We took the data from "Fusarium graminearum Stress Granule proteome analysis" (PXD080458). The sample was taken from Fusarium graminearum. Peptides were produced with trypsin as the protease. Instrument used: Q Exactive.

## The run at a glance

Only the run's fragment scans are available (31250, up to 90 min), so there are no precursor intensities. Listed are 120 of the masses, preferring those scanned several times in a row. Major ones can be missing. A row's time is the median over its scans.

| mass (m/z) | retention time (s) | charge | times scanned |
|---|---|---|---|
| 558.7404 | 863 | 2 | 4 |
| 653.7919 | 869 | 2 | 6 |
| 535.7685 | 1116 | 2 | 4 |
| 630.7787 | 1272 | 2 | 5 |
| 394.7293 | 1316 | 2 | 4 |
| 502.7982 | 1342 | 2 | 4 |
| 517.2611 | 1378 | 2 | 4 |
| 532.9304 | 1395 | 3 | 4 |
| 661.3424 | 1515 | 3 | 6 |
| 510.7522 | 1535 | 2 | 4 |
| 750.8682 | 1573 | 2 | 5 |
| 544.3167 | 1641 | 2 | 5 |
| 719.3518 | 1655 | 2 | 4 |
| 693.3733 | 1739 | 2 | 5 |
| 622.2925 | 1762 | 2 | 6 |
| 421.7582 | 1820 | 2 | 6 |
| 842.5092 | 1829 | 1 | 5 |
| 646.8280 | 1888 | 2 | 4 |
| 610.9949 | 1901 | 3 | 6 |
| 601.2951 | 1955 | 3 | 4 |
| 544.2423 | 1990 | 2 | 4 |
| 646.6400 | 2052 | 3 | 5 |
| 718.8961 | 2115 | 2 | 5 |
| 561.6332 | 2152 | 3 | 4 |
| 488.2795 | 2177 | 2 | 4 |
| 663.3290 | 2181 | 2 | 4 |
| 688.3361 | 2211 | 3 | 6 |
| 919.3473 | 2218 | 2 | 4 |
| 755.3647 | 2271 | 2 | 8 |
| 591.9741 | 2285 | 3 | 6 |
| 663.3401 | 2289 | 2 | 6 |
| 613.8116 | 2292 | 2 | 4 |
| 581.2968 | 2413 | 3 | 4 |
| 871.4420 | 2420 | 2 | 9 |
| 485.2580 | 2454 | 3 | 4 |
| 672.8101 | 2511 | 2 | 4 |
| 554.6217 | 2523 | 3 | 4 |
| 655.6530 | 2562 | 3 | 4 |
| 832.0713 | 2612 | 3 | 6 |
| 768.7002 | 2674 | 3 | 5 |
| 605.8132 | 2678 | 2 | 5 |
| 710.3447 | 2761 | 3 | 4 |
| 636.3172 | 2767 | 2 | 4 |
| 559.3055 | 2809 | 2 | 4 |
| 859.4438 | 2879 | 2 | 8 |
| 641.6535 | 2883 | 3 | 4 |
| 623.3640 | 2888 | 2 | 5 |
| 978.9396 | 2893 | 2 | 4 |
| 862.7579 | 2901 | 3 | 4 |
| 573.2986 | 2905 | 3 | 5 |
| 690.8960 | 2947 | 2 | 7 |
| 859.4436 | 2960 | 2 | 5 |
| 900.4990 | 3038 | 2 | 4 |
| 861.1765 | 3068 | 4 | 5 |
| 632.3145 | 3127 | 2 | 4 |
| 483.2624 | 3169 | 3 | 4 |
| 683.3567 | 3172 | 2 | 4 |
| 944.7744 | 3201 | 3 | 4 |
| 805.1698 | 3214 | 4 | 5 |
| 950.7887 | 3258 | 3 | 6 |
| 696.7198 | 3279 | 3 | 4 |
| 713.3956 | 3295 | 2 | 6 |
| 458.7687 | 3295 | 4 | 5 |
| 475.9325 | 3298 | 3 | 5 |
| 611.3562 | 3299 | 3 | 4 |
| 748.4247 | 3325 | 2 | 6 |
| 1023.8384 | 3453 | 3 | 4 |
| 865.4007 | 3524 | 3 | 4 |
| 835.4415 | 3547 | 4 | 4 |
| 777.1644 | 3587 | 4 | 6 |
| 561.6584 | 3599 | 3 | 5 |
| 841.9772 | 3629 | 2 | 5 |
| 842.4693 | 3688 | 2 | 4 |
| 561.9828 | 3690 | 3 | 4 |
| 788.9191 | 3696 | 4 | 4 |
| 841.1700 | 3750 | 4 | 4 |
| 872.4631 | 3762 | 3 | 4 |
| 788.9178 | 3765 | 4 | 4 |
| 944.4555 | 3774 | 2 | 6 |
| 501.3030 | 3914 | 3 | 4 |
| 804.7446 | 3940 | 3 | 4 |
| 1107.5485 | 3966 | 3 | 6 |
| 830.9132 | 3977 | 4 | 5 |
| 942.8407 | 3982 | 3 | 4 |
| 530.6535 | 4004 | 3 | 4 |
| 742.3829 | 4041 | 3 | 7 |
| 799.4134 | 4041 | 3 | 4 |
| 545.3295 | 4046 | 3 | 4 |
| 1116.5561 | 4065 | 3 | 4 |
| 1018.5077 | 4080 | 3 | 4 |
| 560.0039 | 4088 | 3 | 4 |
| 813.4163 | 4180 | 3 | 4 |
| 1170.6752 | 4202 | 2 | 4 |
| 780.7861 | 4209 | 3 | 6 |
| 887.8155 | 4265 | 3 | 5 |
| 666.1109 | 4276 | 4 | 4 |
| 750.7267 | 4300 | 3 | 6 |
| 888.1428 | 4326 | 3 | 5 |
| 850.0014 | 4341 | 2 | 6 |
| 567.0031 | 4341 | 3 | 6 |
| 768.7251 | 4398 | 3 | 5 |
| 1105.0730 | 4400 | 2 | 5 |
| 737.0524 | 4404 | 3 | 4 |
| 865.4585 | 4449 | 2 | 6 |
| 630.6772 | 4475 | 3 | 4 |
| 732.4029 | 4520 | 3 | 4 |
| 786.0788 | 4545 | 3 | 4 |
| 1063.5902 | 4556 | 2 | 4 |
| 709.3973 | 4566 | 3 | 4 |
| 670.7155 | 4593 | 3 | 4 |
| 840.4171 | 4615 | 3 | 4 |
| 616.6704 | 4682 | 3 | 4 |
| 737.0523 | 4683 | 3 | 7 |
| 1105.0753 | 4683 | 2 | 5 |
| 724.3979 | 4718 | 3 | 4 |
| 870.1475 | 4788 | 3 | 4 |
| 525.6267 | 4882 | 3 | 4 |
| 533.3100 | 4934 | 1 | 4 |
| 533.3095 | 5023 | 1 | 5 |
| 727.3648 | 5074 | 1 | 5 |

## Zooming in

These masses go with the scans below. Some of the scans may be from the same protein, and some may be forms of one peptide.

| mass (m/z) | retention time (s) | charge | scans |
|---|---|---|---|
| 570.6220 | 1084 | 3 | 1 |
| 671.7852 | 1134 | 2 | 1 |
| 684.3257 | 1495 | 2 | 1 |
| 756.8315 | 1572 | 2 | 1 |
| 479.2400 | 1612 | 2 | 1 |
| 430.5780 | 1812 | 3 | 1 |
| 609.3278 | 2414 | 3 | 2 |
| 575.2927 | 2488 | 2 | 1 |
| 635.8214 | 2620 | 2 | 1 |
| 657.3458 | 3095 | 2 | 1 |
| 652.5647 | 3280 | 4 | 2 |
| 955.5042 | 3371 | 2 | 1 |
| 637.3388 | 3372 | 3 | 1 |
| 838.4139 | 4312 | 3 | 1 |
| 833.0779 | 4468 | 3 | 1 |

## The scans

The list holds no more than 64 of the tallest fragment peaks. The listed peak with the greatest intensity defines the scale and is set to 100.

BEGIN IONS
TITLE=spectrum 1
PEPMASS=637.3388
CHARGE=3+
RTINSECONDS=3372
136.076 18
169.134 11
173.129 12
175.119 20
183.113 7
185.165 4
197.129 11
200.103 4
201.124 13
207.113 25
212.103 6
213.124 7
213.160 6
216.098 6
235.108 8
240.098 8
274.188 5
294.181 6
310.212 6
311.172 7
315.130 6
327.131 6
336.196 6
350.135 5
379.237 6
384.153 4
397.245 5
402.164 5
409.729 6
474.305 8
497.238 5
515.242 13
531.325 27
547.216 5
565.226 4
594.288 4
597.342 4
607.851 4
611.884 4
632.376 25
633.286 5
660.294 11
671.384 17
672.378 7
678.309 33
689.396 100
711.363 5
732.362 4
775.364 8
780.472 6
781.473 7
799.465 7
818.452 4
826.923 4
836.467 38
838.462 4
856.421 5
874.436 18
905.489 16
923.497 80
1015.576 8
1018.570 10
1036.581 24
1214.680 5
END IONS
Top hit: LSQADYPVISFGTGSLVR
Probability: 99%
Competing matches: nothing close
Labelled peaks: [(136.076, "imm Y"), (169.134, "internal-PV-28"), (173.129, "a2"), (175.119, "y1"), (183.113, "b2-18"), (185.165, "internal-VI-28"), (197.129, "internal-PV"), (200.103, "internal-QA"), (201.124, "b2"), (207.113, "internal-SF-28"), (213.160, "internal-VI"), (216.098, "internal-SQ"), (235.108, "internal-SF"), (274.188, "y2"), (310.212, "internal-PVI"), (311.172, "b3-18"), (315.130, "internal-QAD"), (336.196, "y7-18(2+)"), (350.135, "internal-ADY"), (397.245, "internal-PVIS"), (402.164, "internal-SQAD"), (409.729, "y8-18(2+)"), (474.305, "y4"), (497.238, "b5-18"), (515.242, "b5"), (531.325, "y5"), (607.851, "y12-18(2+)"), (632.376, "y6"), (660.294, "b6-18"), (671.384, "y7-18"), (678.309, "b6"), (689.396, "y7"), (775.364, "b7"), (818.452, "y8-18"), (836.467, "y8"), (856.421, "b8-18"), (874.436, "b8"), (905.489, "y9-18"), (923.497, "y9"), (1018.570, "y10-18"), (1036.581, "y10")]

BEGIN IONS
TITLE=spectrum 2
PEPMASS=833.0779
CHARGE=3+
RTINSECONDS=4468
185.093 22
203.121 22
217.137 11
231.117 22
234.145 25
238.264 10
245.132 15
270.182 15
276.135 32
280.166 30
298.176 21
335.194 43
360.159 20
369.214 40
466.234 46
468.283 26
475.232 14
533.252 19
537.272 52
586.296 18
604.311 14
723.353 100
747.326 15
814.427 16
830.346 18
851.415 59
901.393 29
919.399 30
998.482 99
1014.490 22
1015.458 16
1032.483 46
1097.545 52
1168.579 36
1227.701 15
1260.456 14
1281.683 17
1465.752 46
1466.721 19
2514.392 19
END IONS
Top hit: VMELGC[Carbamidomethyl]GTALPSLAVFQWAMTSK
Probability: 99%
Competing matches: nothing close
Labelled peaks: [(185.093, "internal-PS"), (203.121, "a2"), (231.117, "b2"), (234.145, "y2"), (276.135, "internal-FQ"), (280.166, "internal-LPS-18"), (298.176, "internal-LPS"), (335.194, "y3"), (360.159, "b3"), (369.214, "internal-ALPS"), (466.234, "y4"), (468.283, "internal-PSLAV"), (533.252, "internal-FQWA"), (537.272, "y5"), (723.353, "y6"), (747.326, "b7"), (830.346, "b8-18"), (851.415, "y7"), (901.393, "b9-18"), (919.399, "b9"), (998.482, "y8"), (1014.490, "b10-18"), (1032.483, "b10"), (1097.545, "y9"), (1168.579, "y10"), (1281.683, "y11"), (1465.752, "y13")]

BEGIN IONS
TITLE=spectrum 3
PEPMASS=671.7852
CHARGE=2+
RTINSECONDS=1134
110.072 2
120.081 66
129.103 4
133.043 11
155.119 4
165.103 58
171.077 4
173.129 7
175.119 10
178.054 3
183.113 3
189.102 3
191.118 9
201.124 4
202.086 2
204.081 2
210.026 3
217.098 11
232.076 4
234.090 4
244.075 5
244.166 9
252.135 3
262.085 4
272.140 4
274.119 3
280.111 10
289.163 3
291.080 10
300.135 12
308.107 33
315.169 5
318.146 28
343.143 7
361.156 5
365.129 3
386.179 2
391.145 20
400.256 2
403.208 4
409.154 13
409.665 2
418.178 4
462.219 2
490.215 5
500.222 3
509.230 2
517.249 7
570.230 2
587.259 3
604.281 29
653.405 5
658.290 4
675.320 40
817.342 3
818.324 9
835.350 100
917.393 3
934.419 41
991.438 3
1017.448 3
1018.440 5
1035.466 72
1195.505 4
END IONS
Top hit: FC[Carbamidomethyl]TVC[Carbamidomethyl]ASNNNR
Probability: 99%
Competing matches: nothing close
Labelled peaks: [(120.081, "imm F"), (133.043, "imm C(cam)"), (173.129, "internal-TV-28"), (175.119, "y1"), (183.113, "internal-TV-18"), (201.124, "internal-TV"), (204.081, "internal-C[Carbamidomethyl]A-28"), (232.076, "internal-C[Carbamidomethyl]A"), (234.090, "internal-C[Carbamidomethyl]T-28"), (244.075, "internal-C[Carbamidomethyl]T-18"), (262.085, "internal-C[Carbamidomethyl]T"), (272.140, "y2-17"), (280.111, "a2"), (289.163, "y2"), (308.107, "b2"), (343.143, "internal-C[Carbamidomethyl]TV-18"), (361.156, "internal-C[Carbamidomethyl]TV"), (386.179, "y3-17"), (391.145, "b3-18"), (403.208, "y3"), (409.154, "b3"), (409.665, "y7-17(2+)"), (418.178, "y7(2+)"), (490.215, "b4-18"), (500.222, "y4-17"), (509.230, "y9-18(2+)"), (517.249, "y4"), (587.259, "y5-17"), (604.281, "y5"), (658.290, "y6-17"), (675.320, "y6"), (817.342, "y7-18"), (818.324, "y7-17"), (835.350, "y7"), (917.393, "y8-17"), (934.419, "y8"), (1017.448, "y9-18"), (1018.440, "y9-17"), (1035.466, "y9"), (1195.505, "y10")]

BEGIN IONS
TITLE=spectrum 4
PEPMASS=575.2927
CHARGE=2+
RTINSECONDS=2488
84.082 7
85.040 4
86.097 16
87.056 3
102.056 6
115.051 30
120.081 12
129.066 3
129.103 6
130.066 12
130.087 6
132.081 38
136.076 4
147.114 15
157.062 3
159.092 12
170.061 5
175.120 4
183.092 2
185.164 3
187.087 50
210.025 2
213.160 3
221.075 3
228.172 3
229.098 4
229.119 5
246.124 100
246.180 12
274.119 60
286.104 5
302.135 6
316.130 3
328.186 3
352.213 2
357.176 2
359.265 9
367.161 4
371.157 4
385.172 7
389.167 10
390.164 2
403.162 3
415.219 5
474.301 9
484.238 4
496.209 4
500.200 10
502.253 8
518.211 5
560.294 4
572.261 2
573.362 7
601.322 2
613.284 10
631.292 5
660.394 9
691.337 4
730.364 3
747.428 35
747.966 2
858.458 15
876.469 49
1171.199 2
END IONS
Top hit: SWESSVDLVK
Probability: 99%
Competing matches: nothing close
Labelled peaks: [(84.082, "imm K-17"), (86.097, "imm L/I"), (102.056, "imm E"), (129.103, "y1-18"), (130.087, "y1-17"), (147.114, "y1"), (159.092, "imm W"), (185.164, "internal-LV-28"), (213.160, "internal-LV"), (228.172, "y2-18"), (229.119, "internal-DL"), (246.124, "a2"), (246.180, "y2"), (274.119, "b2"), (302.135, "internal-SVD"), (316.130, "internal-WE"), (328.186, "internal-VDL"), (359.265, "y3"), (389.167, "internal-SSVD"), (403.162, "b3"), (415.219, "internal-SVDL"), (573.362, "y5"), (660.394, "y6"), (747.428, "y7"), (858.458, "y8-18"), (876.469, "y8")]

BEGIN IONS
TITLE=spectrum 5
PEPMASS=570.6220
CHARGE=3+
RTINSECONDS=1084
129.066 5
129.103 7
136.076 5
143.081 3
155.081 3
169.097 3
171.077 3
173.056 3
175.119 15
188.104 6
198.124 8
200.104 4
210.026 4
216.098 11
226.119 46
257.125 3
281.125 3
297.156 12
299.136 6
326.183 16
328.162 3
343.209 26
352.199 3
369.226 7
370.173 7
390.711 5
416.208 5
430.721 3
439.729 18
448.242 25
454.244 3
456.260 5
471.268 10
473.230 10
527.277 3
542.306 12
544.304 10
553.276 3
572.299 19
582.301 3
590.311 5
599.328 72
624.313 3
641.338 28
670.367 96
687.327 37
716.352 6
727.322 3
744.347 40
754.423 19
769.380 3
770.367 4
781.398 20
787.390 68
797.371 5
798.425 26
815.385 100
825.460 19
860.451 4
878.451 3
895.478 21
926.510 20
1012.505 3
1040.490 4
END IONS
Top hit: unknown
Seems to contain ions of: NTTAIANSPPR (2+, m/z 571.30): y1 175.119, b2 216.098, y3 369.226, y4 456.260, y6 641.338, y7 754.423, y8 825.460, y9 926.510

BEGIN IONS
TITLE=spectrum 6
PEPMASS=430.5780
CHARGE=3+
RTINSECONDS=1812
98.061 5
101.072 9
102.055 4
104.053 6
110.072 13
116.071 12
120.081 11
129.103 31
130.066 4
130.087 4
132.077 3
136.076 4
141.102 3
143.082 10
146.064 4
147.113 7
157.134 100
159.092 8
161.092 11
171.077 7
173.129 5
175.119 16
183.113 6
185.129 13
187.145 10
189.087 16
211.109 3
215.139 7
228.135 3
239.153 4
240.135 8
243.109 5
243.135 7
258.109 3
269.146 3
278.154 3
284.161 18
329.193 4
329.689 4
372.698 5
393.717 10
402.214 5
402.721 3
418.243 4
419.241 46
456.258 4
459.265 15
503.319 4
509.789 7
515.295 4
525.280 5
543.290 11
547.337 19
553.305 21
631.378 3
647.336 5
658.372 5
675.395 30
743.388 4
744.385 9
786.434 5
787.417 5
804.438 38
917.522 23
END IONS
Top hit: AISTLEQKPFR
Probability: 99%
Competing matches: nothing close
Labelled peaks: [(101.072, "imm Q"), (102.055, "imm E"), (120.081, "imm F"), (157.134, "a2"), (161.092, "internal-ST-28"), (171.077, "internal-ST-18"), (175.119, "y1"), (185.129, "b2"), (187.145, "internal-TL-28"), (189.087, "internal-ST"), (215.139, "internal-TL"), (243.135, "internal-LE"), (258.109, "internal-EQ"), (329.689, "y5-17(2+)"), (393.717, "y6-18(2+)"), (402.214, "y3-17"), (402.721, "y6(2+)"), (419.241, "y3"), (459.265, "y7(2+)"), (509.789, "y8(2+)"), (547.337, "y4"), (553.305, "y9(2+)"), (658.372, "y5-17"), (675.395, "y5"), (743.388, "b7"), (786.434, "y6-18"), (787.417, "y6-17"), (804.438, "y6"), (917.522, "y7")]

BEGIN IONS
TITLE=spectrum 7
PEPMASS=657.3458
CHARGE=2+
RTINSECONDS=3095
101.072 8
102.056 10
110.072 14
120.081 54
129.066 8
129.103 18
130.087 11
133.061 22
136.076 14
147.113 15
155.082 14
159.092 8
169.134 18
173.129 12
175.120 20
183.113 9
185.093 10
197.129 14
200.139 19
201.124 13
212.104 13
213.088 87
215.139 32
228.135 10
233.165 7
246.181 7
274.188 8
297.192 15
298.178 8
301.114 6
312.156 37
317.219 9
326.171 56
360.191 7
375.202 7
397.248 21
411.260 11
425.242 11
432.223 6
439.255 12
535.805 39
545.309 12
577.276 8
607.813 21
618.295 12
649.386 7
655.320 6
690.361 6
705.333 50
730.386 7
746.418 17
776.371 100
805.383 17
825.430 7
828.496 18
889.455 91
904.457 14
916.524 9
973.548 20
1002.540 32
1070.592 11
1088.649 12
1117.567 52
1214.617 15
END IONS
Top hit: VPDILASWQER
Probability: 99%
Competing matches: nothing close
Labelled peaks: [(101.072, "imm Q"), (102.056, "imm E"), (159.092, "imm W"), (169.134, "a2"), (175.120, "y1"), (197.129, "b2"), (312.156, "b3"), (326.171, "internal-PDI"), (397.248, "a4"), (425.242, "b4"), (432.223, "y3"), (439.255, "internal-PDIL"), (607.813, "y10(2+)"), (618.295, "y4"), (705.333, "y5"), (776.371, "y6"), (889.455, "y7"), (1002.540, "y8"), (1117.567, "y9"), (1214.617, "y10")]
Apparently also in the isolation window: EIPGGLGSWVAVK (2+, m/z 656.87): y1 147.113, y2 246.181, y3 317.219, y7 746.418, y9 916.524, y10 973.548

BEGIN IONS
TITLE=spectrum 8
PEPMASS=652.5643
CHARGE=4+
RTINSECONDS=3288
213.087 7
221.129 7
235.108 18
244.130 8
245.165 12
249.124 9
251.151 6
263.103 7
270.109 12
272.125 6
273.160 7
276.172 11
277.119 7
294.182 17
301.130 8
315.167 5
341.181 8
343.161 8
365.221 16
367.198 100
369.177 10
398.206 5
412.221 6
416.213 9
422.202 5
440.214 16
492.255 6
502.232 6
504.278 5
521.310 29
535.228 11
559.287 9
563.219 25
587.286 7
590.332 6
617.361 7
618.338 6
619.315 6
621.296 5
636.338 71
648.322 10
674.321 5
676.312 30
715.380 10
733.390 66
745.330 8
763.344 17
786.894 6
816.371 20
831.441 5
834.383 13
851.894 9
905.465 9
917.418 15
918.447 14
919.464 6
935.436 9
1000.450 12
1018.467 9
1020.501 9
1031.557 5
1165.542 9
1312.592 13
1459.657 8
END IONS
Top hit: no peptide assigned

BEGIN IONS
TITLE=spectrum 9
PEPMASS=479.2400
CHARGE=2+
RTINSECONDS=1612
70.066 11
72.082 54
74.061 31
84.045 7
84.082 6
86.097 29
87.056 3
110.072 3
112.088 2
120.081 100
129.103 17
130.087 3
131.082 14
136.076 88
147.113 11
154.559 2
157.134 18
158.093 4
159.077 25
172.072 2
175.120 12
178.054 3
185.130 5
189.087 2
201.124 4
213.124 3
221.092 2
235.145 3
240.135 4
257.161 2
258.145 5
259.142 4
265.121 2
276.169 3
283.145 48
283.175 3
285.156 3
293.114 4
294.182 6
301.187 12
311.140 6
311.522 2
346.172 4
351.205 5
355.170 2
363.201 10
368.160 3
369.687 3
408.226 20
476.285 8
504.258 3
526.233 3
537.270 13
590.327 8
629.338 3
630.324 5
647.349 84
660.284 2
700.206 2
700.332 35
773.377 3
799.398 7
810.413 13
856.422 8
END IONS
Top hit: TGVYEGGFK
Probability: 90%
Competing matches: nothing close
Labelled peaks: [(72.082, "imm V"), (74.061, "a1"), (84.045, "imm E-18"), (84.082, "imm K-17"), (120.081, "imm F"), (129.103, "y1-18"), (130.087, "y1-17"), (131.082, "a2"), (136.076, "imm Y"), (147.113, "y1"), (159.077, "b2"), (240.135, "b3-18"), (258.145, "b3"), (265.121, "internal-YE-28"), (293.114, "internal-YE"), (294.182, "y2"), (351.205, "y3"), (408.226, "y4"), (537.270, "y5"), (700.332, "y6"), (799.398, "y7"), (856.422, "y8")]

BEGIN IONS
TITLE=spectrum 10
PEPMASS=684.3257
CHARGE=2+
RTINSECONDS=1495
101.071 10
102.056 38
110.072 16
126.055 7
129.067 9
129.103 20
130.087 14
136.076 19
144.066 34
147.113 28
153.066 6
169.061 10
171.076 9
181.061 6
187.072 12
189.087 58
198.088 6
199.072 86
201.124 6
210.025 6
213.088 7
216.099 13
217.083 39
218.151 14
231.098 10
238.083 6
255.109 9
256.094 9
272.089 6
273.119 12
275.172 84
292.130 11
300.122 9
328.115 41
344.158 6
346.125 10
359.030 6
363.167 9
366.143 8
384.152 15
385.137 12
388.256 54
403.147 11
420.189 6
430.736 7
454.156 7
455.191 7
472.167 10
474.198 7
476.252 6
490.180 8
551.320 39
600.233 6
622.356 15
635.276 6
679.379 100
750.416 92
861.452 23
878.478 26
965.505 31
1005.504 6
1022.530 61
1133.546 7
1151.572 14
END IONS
Top hit: DTEGSQAGAYIGAK
Probability: 99%
Competing matches: nothing close
Labelled peaks: [(101.071, "imm Q"), (102.056, "imm E"), (129.067, "internal-AG"), (129.103, "y1-18"), (130.087, "y1-17"), (136.076, "imm Y"), (147.113, "y1"), (169.061, "internal-EG-18"), (187.072, "internal-EG"), (189.087, "a2"), (198.088, "internal-SQ-18"), (199.072, "b2-18"), (201.124, "y2-17"), (213.088, "internal-TE-18"), (216.099, "internal-SQ"), (217.083, "b2"), (218.151, "y2"), (231.098, "internal-TE"), (255.109, "internal-GSQ-18"), (273.119, "internal-GSQ"), (275.172, "y3"), (292.130, "internal-GAY"), (328.115, "b3-18"), (344.158, "internal-GSQA"), (346.125, "b3"), (363.167, "internal-AGAY"), (385.137, "b4-18"), (388.256, "y4"), (403.147, "b4"), (472.167, "b5-18"), (490.180, "b5"), (551.320, "y5"), (600.233, "b6-18"), (622.356, "y6"), (679.379, "y7"), (750.416, "y8"), (861.452, "y9-17"), (878.478, "y9"), (965.505, "y10"), (1005.504, "y11-17"), (1022.530, "y11"), (1151.572, "y12")]

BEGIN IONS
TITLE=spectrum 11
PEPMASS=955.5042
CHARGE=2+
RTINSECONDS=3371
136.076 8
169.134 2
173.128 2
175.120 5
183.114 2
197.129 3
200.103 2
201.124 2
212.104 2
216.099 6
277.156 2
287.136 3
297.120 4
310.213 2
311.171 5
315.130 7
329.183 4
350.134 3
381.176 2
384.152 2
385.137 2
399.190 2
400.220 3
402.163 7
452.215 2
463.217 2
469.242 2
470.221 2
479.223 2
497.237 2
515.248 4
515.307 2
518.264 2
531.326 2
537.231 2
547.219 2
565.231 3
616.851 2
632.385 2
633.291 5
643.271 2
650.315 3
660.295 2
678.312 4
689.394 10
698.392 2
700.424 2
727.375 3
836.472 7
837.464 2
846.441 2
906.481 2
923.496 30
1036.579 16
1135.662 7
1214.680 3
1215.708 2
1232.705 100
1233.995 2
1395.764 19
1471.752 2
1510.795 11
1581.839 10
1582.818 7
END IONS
Same neutral mass as scan 1, in a different charge state and at about the same time. Recurring here: that scan's b5, b6, y1, y5, y7, y8, y9 and y10.
Top hit: LSQADYPVISFGTGSLVR
Probability: 99%
Competing matches: nothing close
Labelled peaks: [(136.076, "imm Y"), (169.134, "internal-PV-28"), (173.128, "a2"), (175.120, "y1"), (183.114, "b2-18"), (197.129, "internal-PV"), (200.103, "internal-QA"), (201.124, "b2"), (216.099, "internal-SQ"), (287.136, "internal-SQA"), (310.213, "internal-PVI"), (311.171, "b3-18"), (315.130, "internal-QAD"), (329.183, "b3"), (350.134, "internal-ADY"), (400.220, "b4"), (402.163, "internal-SQAD"), (497.237, "b5-18"), (515.248, "b5"), (531.326, "y5"), (616.851, "y12(2+)"), (650.315, "a6"), (660.295, "b6-18"), (678.312, "b6"), (689.394, "y7"), (698.392, "y13(2+)"), (836.472, "y8"), (846.441, "y16-18(2+)"), (906.481, "y9-17"), (923.496, "y9"), (1036.579, "y10"), (1135.662, "y11"), (1214.680, "y12-18"), (1232.705, "y12"), (1395.764, "y13"), (1510.795, "y14"), (1581.839, "y15")]

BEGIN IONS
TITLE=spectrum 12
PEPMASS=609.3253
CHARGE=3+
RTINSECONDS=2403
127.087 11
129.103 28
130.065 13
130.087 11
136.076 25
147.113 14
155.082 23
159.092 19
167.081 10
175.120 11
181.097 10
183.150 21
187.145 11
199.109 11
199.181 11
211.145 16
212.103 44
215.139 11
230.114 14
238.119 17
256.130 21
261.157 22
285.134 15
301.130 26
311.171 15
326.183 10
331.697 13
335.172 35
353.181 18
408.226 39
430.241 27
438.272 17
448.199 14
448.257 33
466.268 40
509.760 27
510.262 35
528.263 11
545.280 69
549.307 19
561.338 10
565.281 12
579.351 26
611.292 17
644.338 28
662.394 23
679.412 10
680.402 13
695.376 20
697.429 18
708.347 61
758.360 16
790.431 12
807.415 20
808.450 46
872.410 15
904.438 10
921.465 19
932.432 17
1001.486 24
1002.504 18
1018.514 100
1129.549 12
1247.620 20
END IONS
Top hit: LPGPTITQPNVYHFNK
Probability: 98%
Competing matches: nothing close
Labelled peaks: [(127.087, "internal-PG-28"), (129.103, "y1-18"), (130.087, "y1-17"), (136.076, "imm Y"), (147.113, "y1"), (155.082, "internal-PG"), (181.097, "internal-PT-18"), (183.150, "a2"), (187.145, "internal-TI-28"), (199.109, "internal-PT"), (211.145, "b2"), (212.103, "internal-PN"), (215.139, "internal-TI"), (230.114, "internal-TQ"), (238.119, "internal-GPT-18"), (256.130, "internal-GPT"), (261.157, "y2"), (285.134, "internal-HF"), (301.130, "internal-YH"), (311.171, "internal-PNV"), (353.181, "internal-PGPT"), (408.226, "y3"), (438.272, "a5"), (448.199, "internal-YHF"), (448.257, "b5-18"), (466.268, "b5"), (509.760, "y8(2+)"), (528.263, "y4-17"), (545.280, "y4"), (561.338, "b6-18"), (565.281, "y9-17(2+)"), (579.351, "b6"), (611.292, "internal-PNVYH"), (662.394, "b7-18"), (680.402, "b7"), (708.347, "y5"), (758.360, "internal-PNVYHF"), (807.415, "y6"), (904.438, "y7-17"), (921.465, "y7"), (1001.486, "y8-17"), (1018.514, "y8"), (1129.549, "y9-17"), (1247.620, "y10")]

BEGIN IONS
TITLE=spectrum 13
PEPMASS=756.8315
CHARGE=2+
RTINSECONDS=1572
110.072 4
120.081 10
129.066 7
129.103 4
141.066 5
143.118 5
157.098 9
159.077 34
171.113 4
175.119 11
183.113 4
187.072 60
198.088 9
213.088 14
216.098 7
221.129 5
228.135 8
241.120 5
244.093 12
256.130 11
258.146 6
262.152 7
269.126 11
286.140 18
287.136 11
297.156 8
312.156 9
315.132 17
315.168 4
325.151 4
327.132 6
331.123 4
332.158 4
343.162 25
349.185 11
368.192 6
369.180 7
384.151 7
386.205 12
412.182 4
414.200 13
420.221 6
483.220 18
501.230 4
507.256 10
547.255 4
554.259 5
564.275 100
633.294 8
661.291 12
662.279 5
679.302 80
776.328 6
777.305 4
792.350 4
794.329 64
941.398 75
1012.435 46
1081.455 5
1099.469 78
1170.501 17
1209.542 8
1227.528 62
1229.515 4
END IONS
Top hit: DAVGASAFDN[Deamidated]GSASSR
Probability: 99%
Competing matches: nothing close
Labelled peaks: [(120.081, "imm F"), (129.066, "internal-GA"), (129.103, "internal-VG-28"), (143.118, "internal-AV-28"), (157.098, "internal-VG"), (159.077, "a2"), (171.113, "internal-AV"), (175.119, "y1"), (187.072, "b2"), (198.088, "internal-GAS-18"), (216.098, "internal-GAS"), (228.135, "internal-AVG"), (258.146, "a3"), (262.152, "y2"), (286.140, "b3"), (287.136, "internal-GASA"), (315.168, "a4"), (325.151, "b4-18"), (332.158, "y3-17"), (343.162, "b4"), (349.185, "y3"), (386.205, "a5"), (414.200, "b5"), (420.221, "y4"), (483.220, "b6-18"), (501.230, "b6"), (507.256, "y5"), (554.259, "b7-18"), (564.275, "y6"), (661.291, "y7-18"), (662.279, "y7-17"), (679.302, "y7"), (777.305, "y8-17"), (794.329, "y8"), (941.398, "y9"), (1012.435, "y10"), (1081.455, "y11-18"), (1099.469, "y11"), (1170.501, "y12"), (1227.528, "y13")]

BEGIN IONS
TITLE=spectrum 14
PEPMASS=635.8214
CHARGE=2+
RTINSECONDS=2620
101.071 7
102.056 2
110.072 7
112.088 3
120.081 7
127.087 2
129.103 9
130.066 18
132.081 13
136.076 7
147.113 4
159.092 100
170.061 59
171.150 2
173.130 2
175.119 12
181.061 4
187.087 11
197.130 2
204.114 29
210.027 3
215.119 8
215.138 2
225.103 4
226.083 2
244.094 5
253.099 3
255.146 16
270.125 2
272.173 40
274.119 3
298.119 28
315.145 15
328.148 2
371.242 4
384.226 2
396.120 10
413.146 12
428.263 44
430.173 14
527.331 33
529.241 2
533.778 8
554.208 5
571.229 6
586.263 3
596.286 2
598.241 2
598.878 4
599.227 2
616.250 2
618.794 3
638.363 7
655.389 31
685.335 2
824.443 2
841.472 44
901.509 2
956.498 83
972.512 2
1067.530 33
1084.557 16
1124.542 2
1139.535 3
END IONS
Top hit: WQDWQVGVPR
Probability: 99%
Competing matches: nothing close
Labelled peaks: [(101.071, "imm Q"), (112.088, "imm R-17"), (159.092, "imm W"), (175.119, "y1"), (197.130, "internal-VP"), (244.094, "internal-QD"), (255.146, "y2-17"), (272.173, "y2"), (298.119, "b2-17"), (315.145, "b2"), (371.242, "y3"), (384.226, "internal-QVGV"), (413.146, "b3-17"), (428.263, "y4"), (430.173, "b3"), (527.331, "y5"), (529.241, "internal-DWQV"), (533.778, "y9-18(2+)"), (598.241, "b4-18"), (599.227, "b4-17"), (616.250, "b4"), (638.363, "y6-17"), (655.389, "y6"), (824.443, "y7-17"), (841.472, "y7"), (956.498, "y8"), (1067.530, "y9-17"), (1084.557, "y9")]

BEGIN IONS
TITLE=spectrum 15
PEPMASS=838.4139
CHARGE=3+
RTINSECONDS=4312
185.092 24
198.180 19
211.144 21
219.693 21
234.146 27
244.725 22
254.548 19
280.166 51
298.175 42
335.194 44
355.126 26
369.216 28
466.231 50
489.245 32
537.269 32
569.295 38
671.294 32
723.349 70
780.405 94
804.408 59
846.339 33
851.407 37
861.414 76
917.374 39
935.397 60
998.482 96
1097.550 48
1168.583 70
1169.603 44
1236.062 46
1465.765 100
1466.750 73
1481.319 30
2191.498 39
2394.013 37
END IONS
Relative to scan 2, this peptide measures about 16.01 Da heavier. Recurring here: scan 2's y4, y5, y6, y7, y8, y9, y10 and y13. Shifted by that mass: scan 2's b9 to 935.397.
Top hit: VM[Oxidation]ELGC[Carbamidomethyl]GTALPSLAVFQWAMTSK
Probability: 99%
Competing matches: nothing close
Labelled peaks: [(185.092, "internal-PS"), (211.144, "internal-LP"), (234.146, "y2"), (280.166, "internal-LPS-18"), (298.175, "internal-LPS"), (335.194, "y3"), (369.216, "internal-ALPS"), (466.231, "y4"), (489.245, "b4"), (537.269, "y5"), (723.349, "y6"), (846.339, "b8-18"), (851.407, "y7"), (917.374, "b9-18"), (935.397, "b9"), (998.482, "y8"), (1097.550, "y9"), (1168.583, "y10"), (1465.765, "y13")]

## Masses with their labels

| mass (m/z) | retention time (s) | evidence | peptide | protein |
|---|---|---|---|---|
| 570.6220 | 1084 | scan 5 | unlabelled | - |
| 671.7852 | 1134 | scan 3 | FC[Carbamidomethyl]TVC[Carbamidomethyl]ASNNNR | SSU72 |
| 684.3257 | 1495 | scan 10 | DTEGSQAGAYIGAK | protein-histidine N-methyltransferase (A0A2H3GCP7) |
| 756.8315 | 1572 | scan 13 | DAVGASAFDN[Deamidated]GSASSR | SSU72 |
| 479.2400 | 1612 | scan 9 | TGVYEGGFK | protein-histidine N-methyltransferase (A0A2H3GCP7) |
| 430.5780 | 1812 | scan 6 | AISTLEQKPFR | protein-histidine N-methyltransferase (A0A2H3GCP7) |
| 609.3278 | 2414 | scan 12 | LPGPTITQPNVYHFNK | SSU72 |
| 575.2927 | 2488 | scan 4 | SWESSVDLVK | protein-histidine N-methyltransferase (A0A2H3GCP7) |
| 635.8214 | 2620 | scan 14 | WQDWQVGVPR | SSU72 |
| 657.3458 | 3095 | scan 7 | VPDILASWQER | SSU72 |
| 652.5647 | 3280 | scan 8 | unlabelled | - |
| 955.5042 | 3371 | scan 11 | LSQADYPVISFGTGSLVR | SSU72 |
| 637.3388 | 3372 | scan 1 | LSQADYPVISFGTGSLVR | SSU72 |
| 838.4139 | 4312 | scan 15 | VM[Oxidation]ELGC[Carbamidomethyl]GTALPSLAVFQWAMTSK | protein-histidine N-methyltransferase (A0A2H3GCP7) |
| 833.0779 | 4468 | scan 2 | VMELGC[Carbamidomethyl]GTALPSLAVFQWAMTSK | protein-histidine N-methyltransferase (A0A2H3GCP7) |

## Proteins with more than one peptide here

- Scans 1, 3, 7, 11, 12, 13 and 14: 6 peptides of RNA polymerase II subunit A C-terminal domain phosphatase SSU72 (SSU72, Q4IPC8, Gibberella zeae). These scans cover residues 27-37, 45-78, 118-127, 210-225 and 232-242 of its 255 residues.
- Scans 2, 4, 6, 9, 10 and 15: 5 peptides of protein-histidine N-methyltransferase (FUG_LOCUS580635, A0A2H3GCP7, Gibberella zeae). These scans cover residues 113-131, 138-171 and 300-313 of its 359 residues.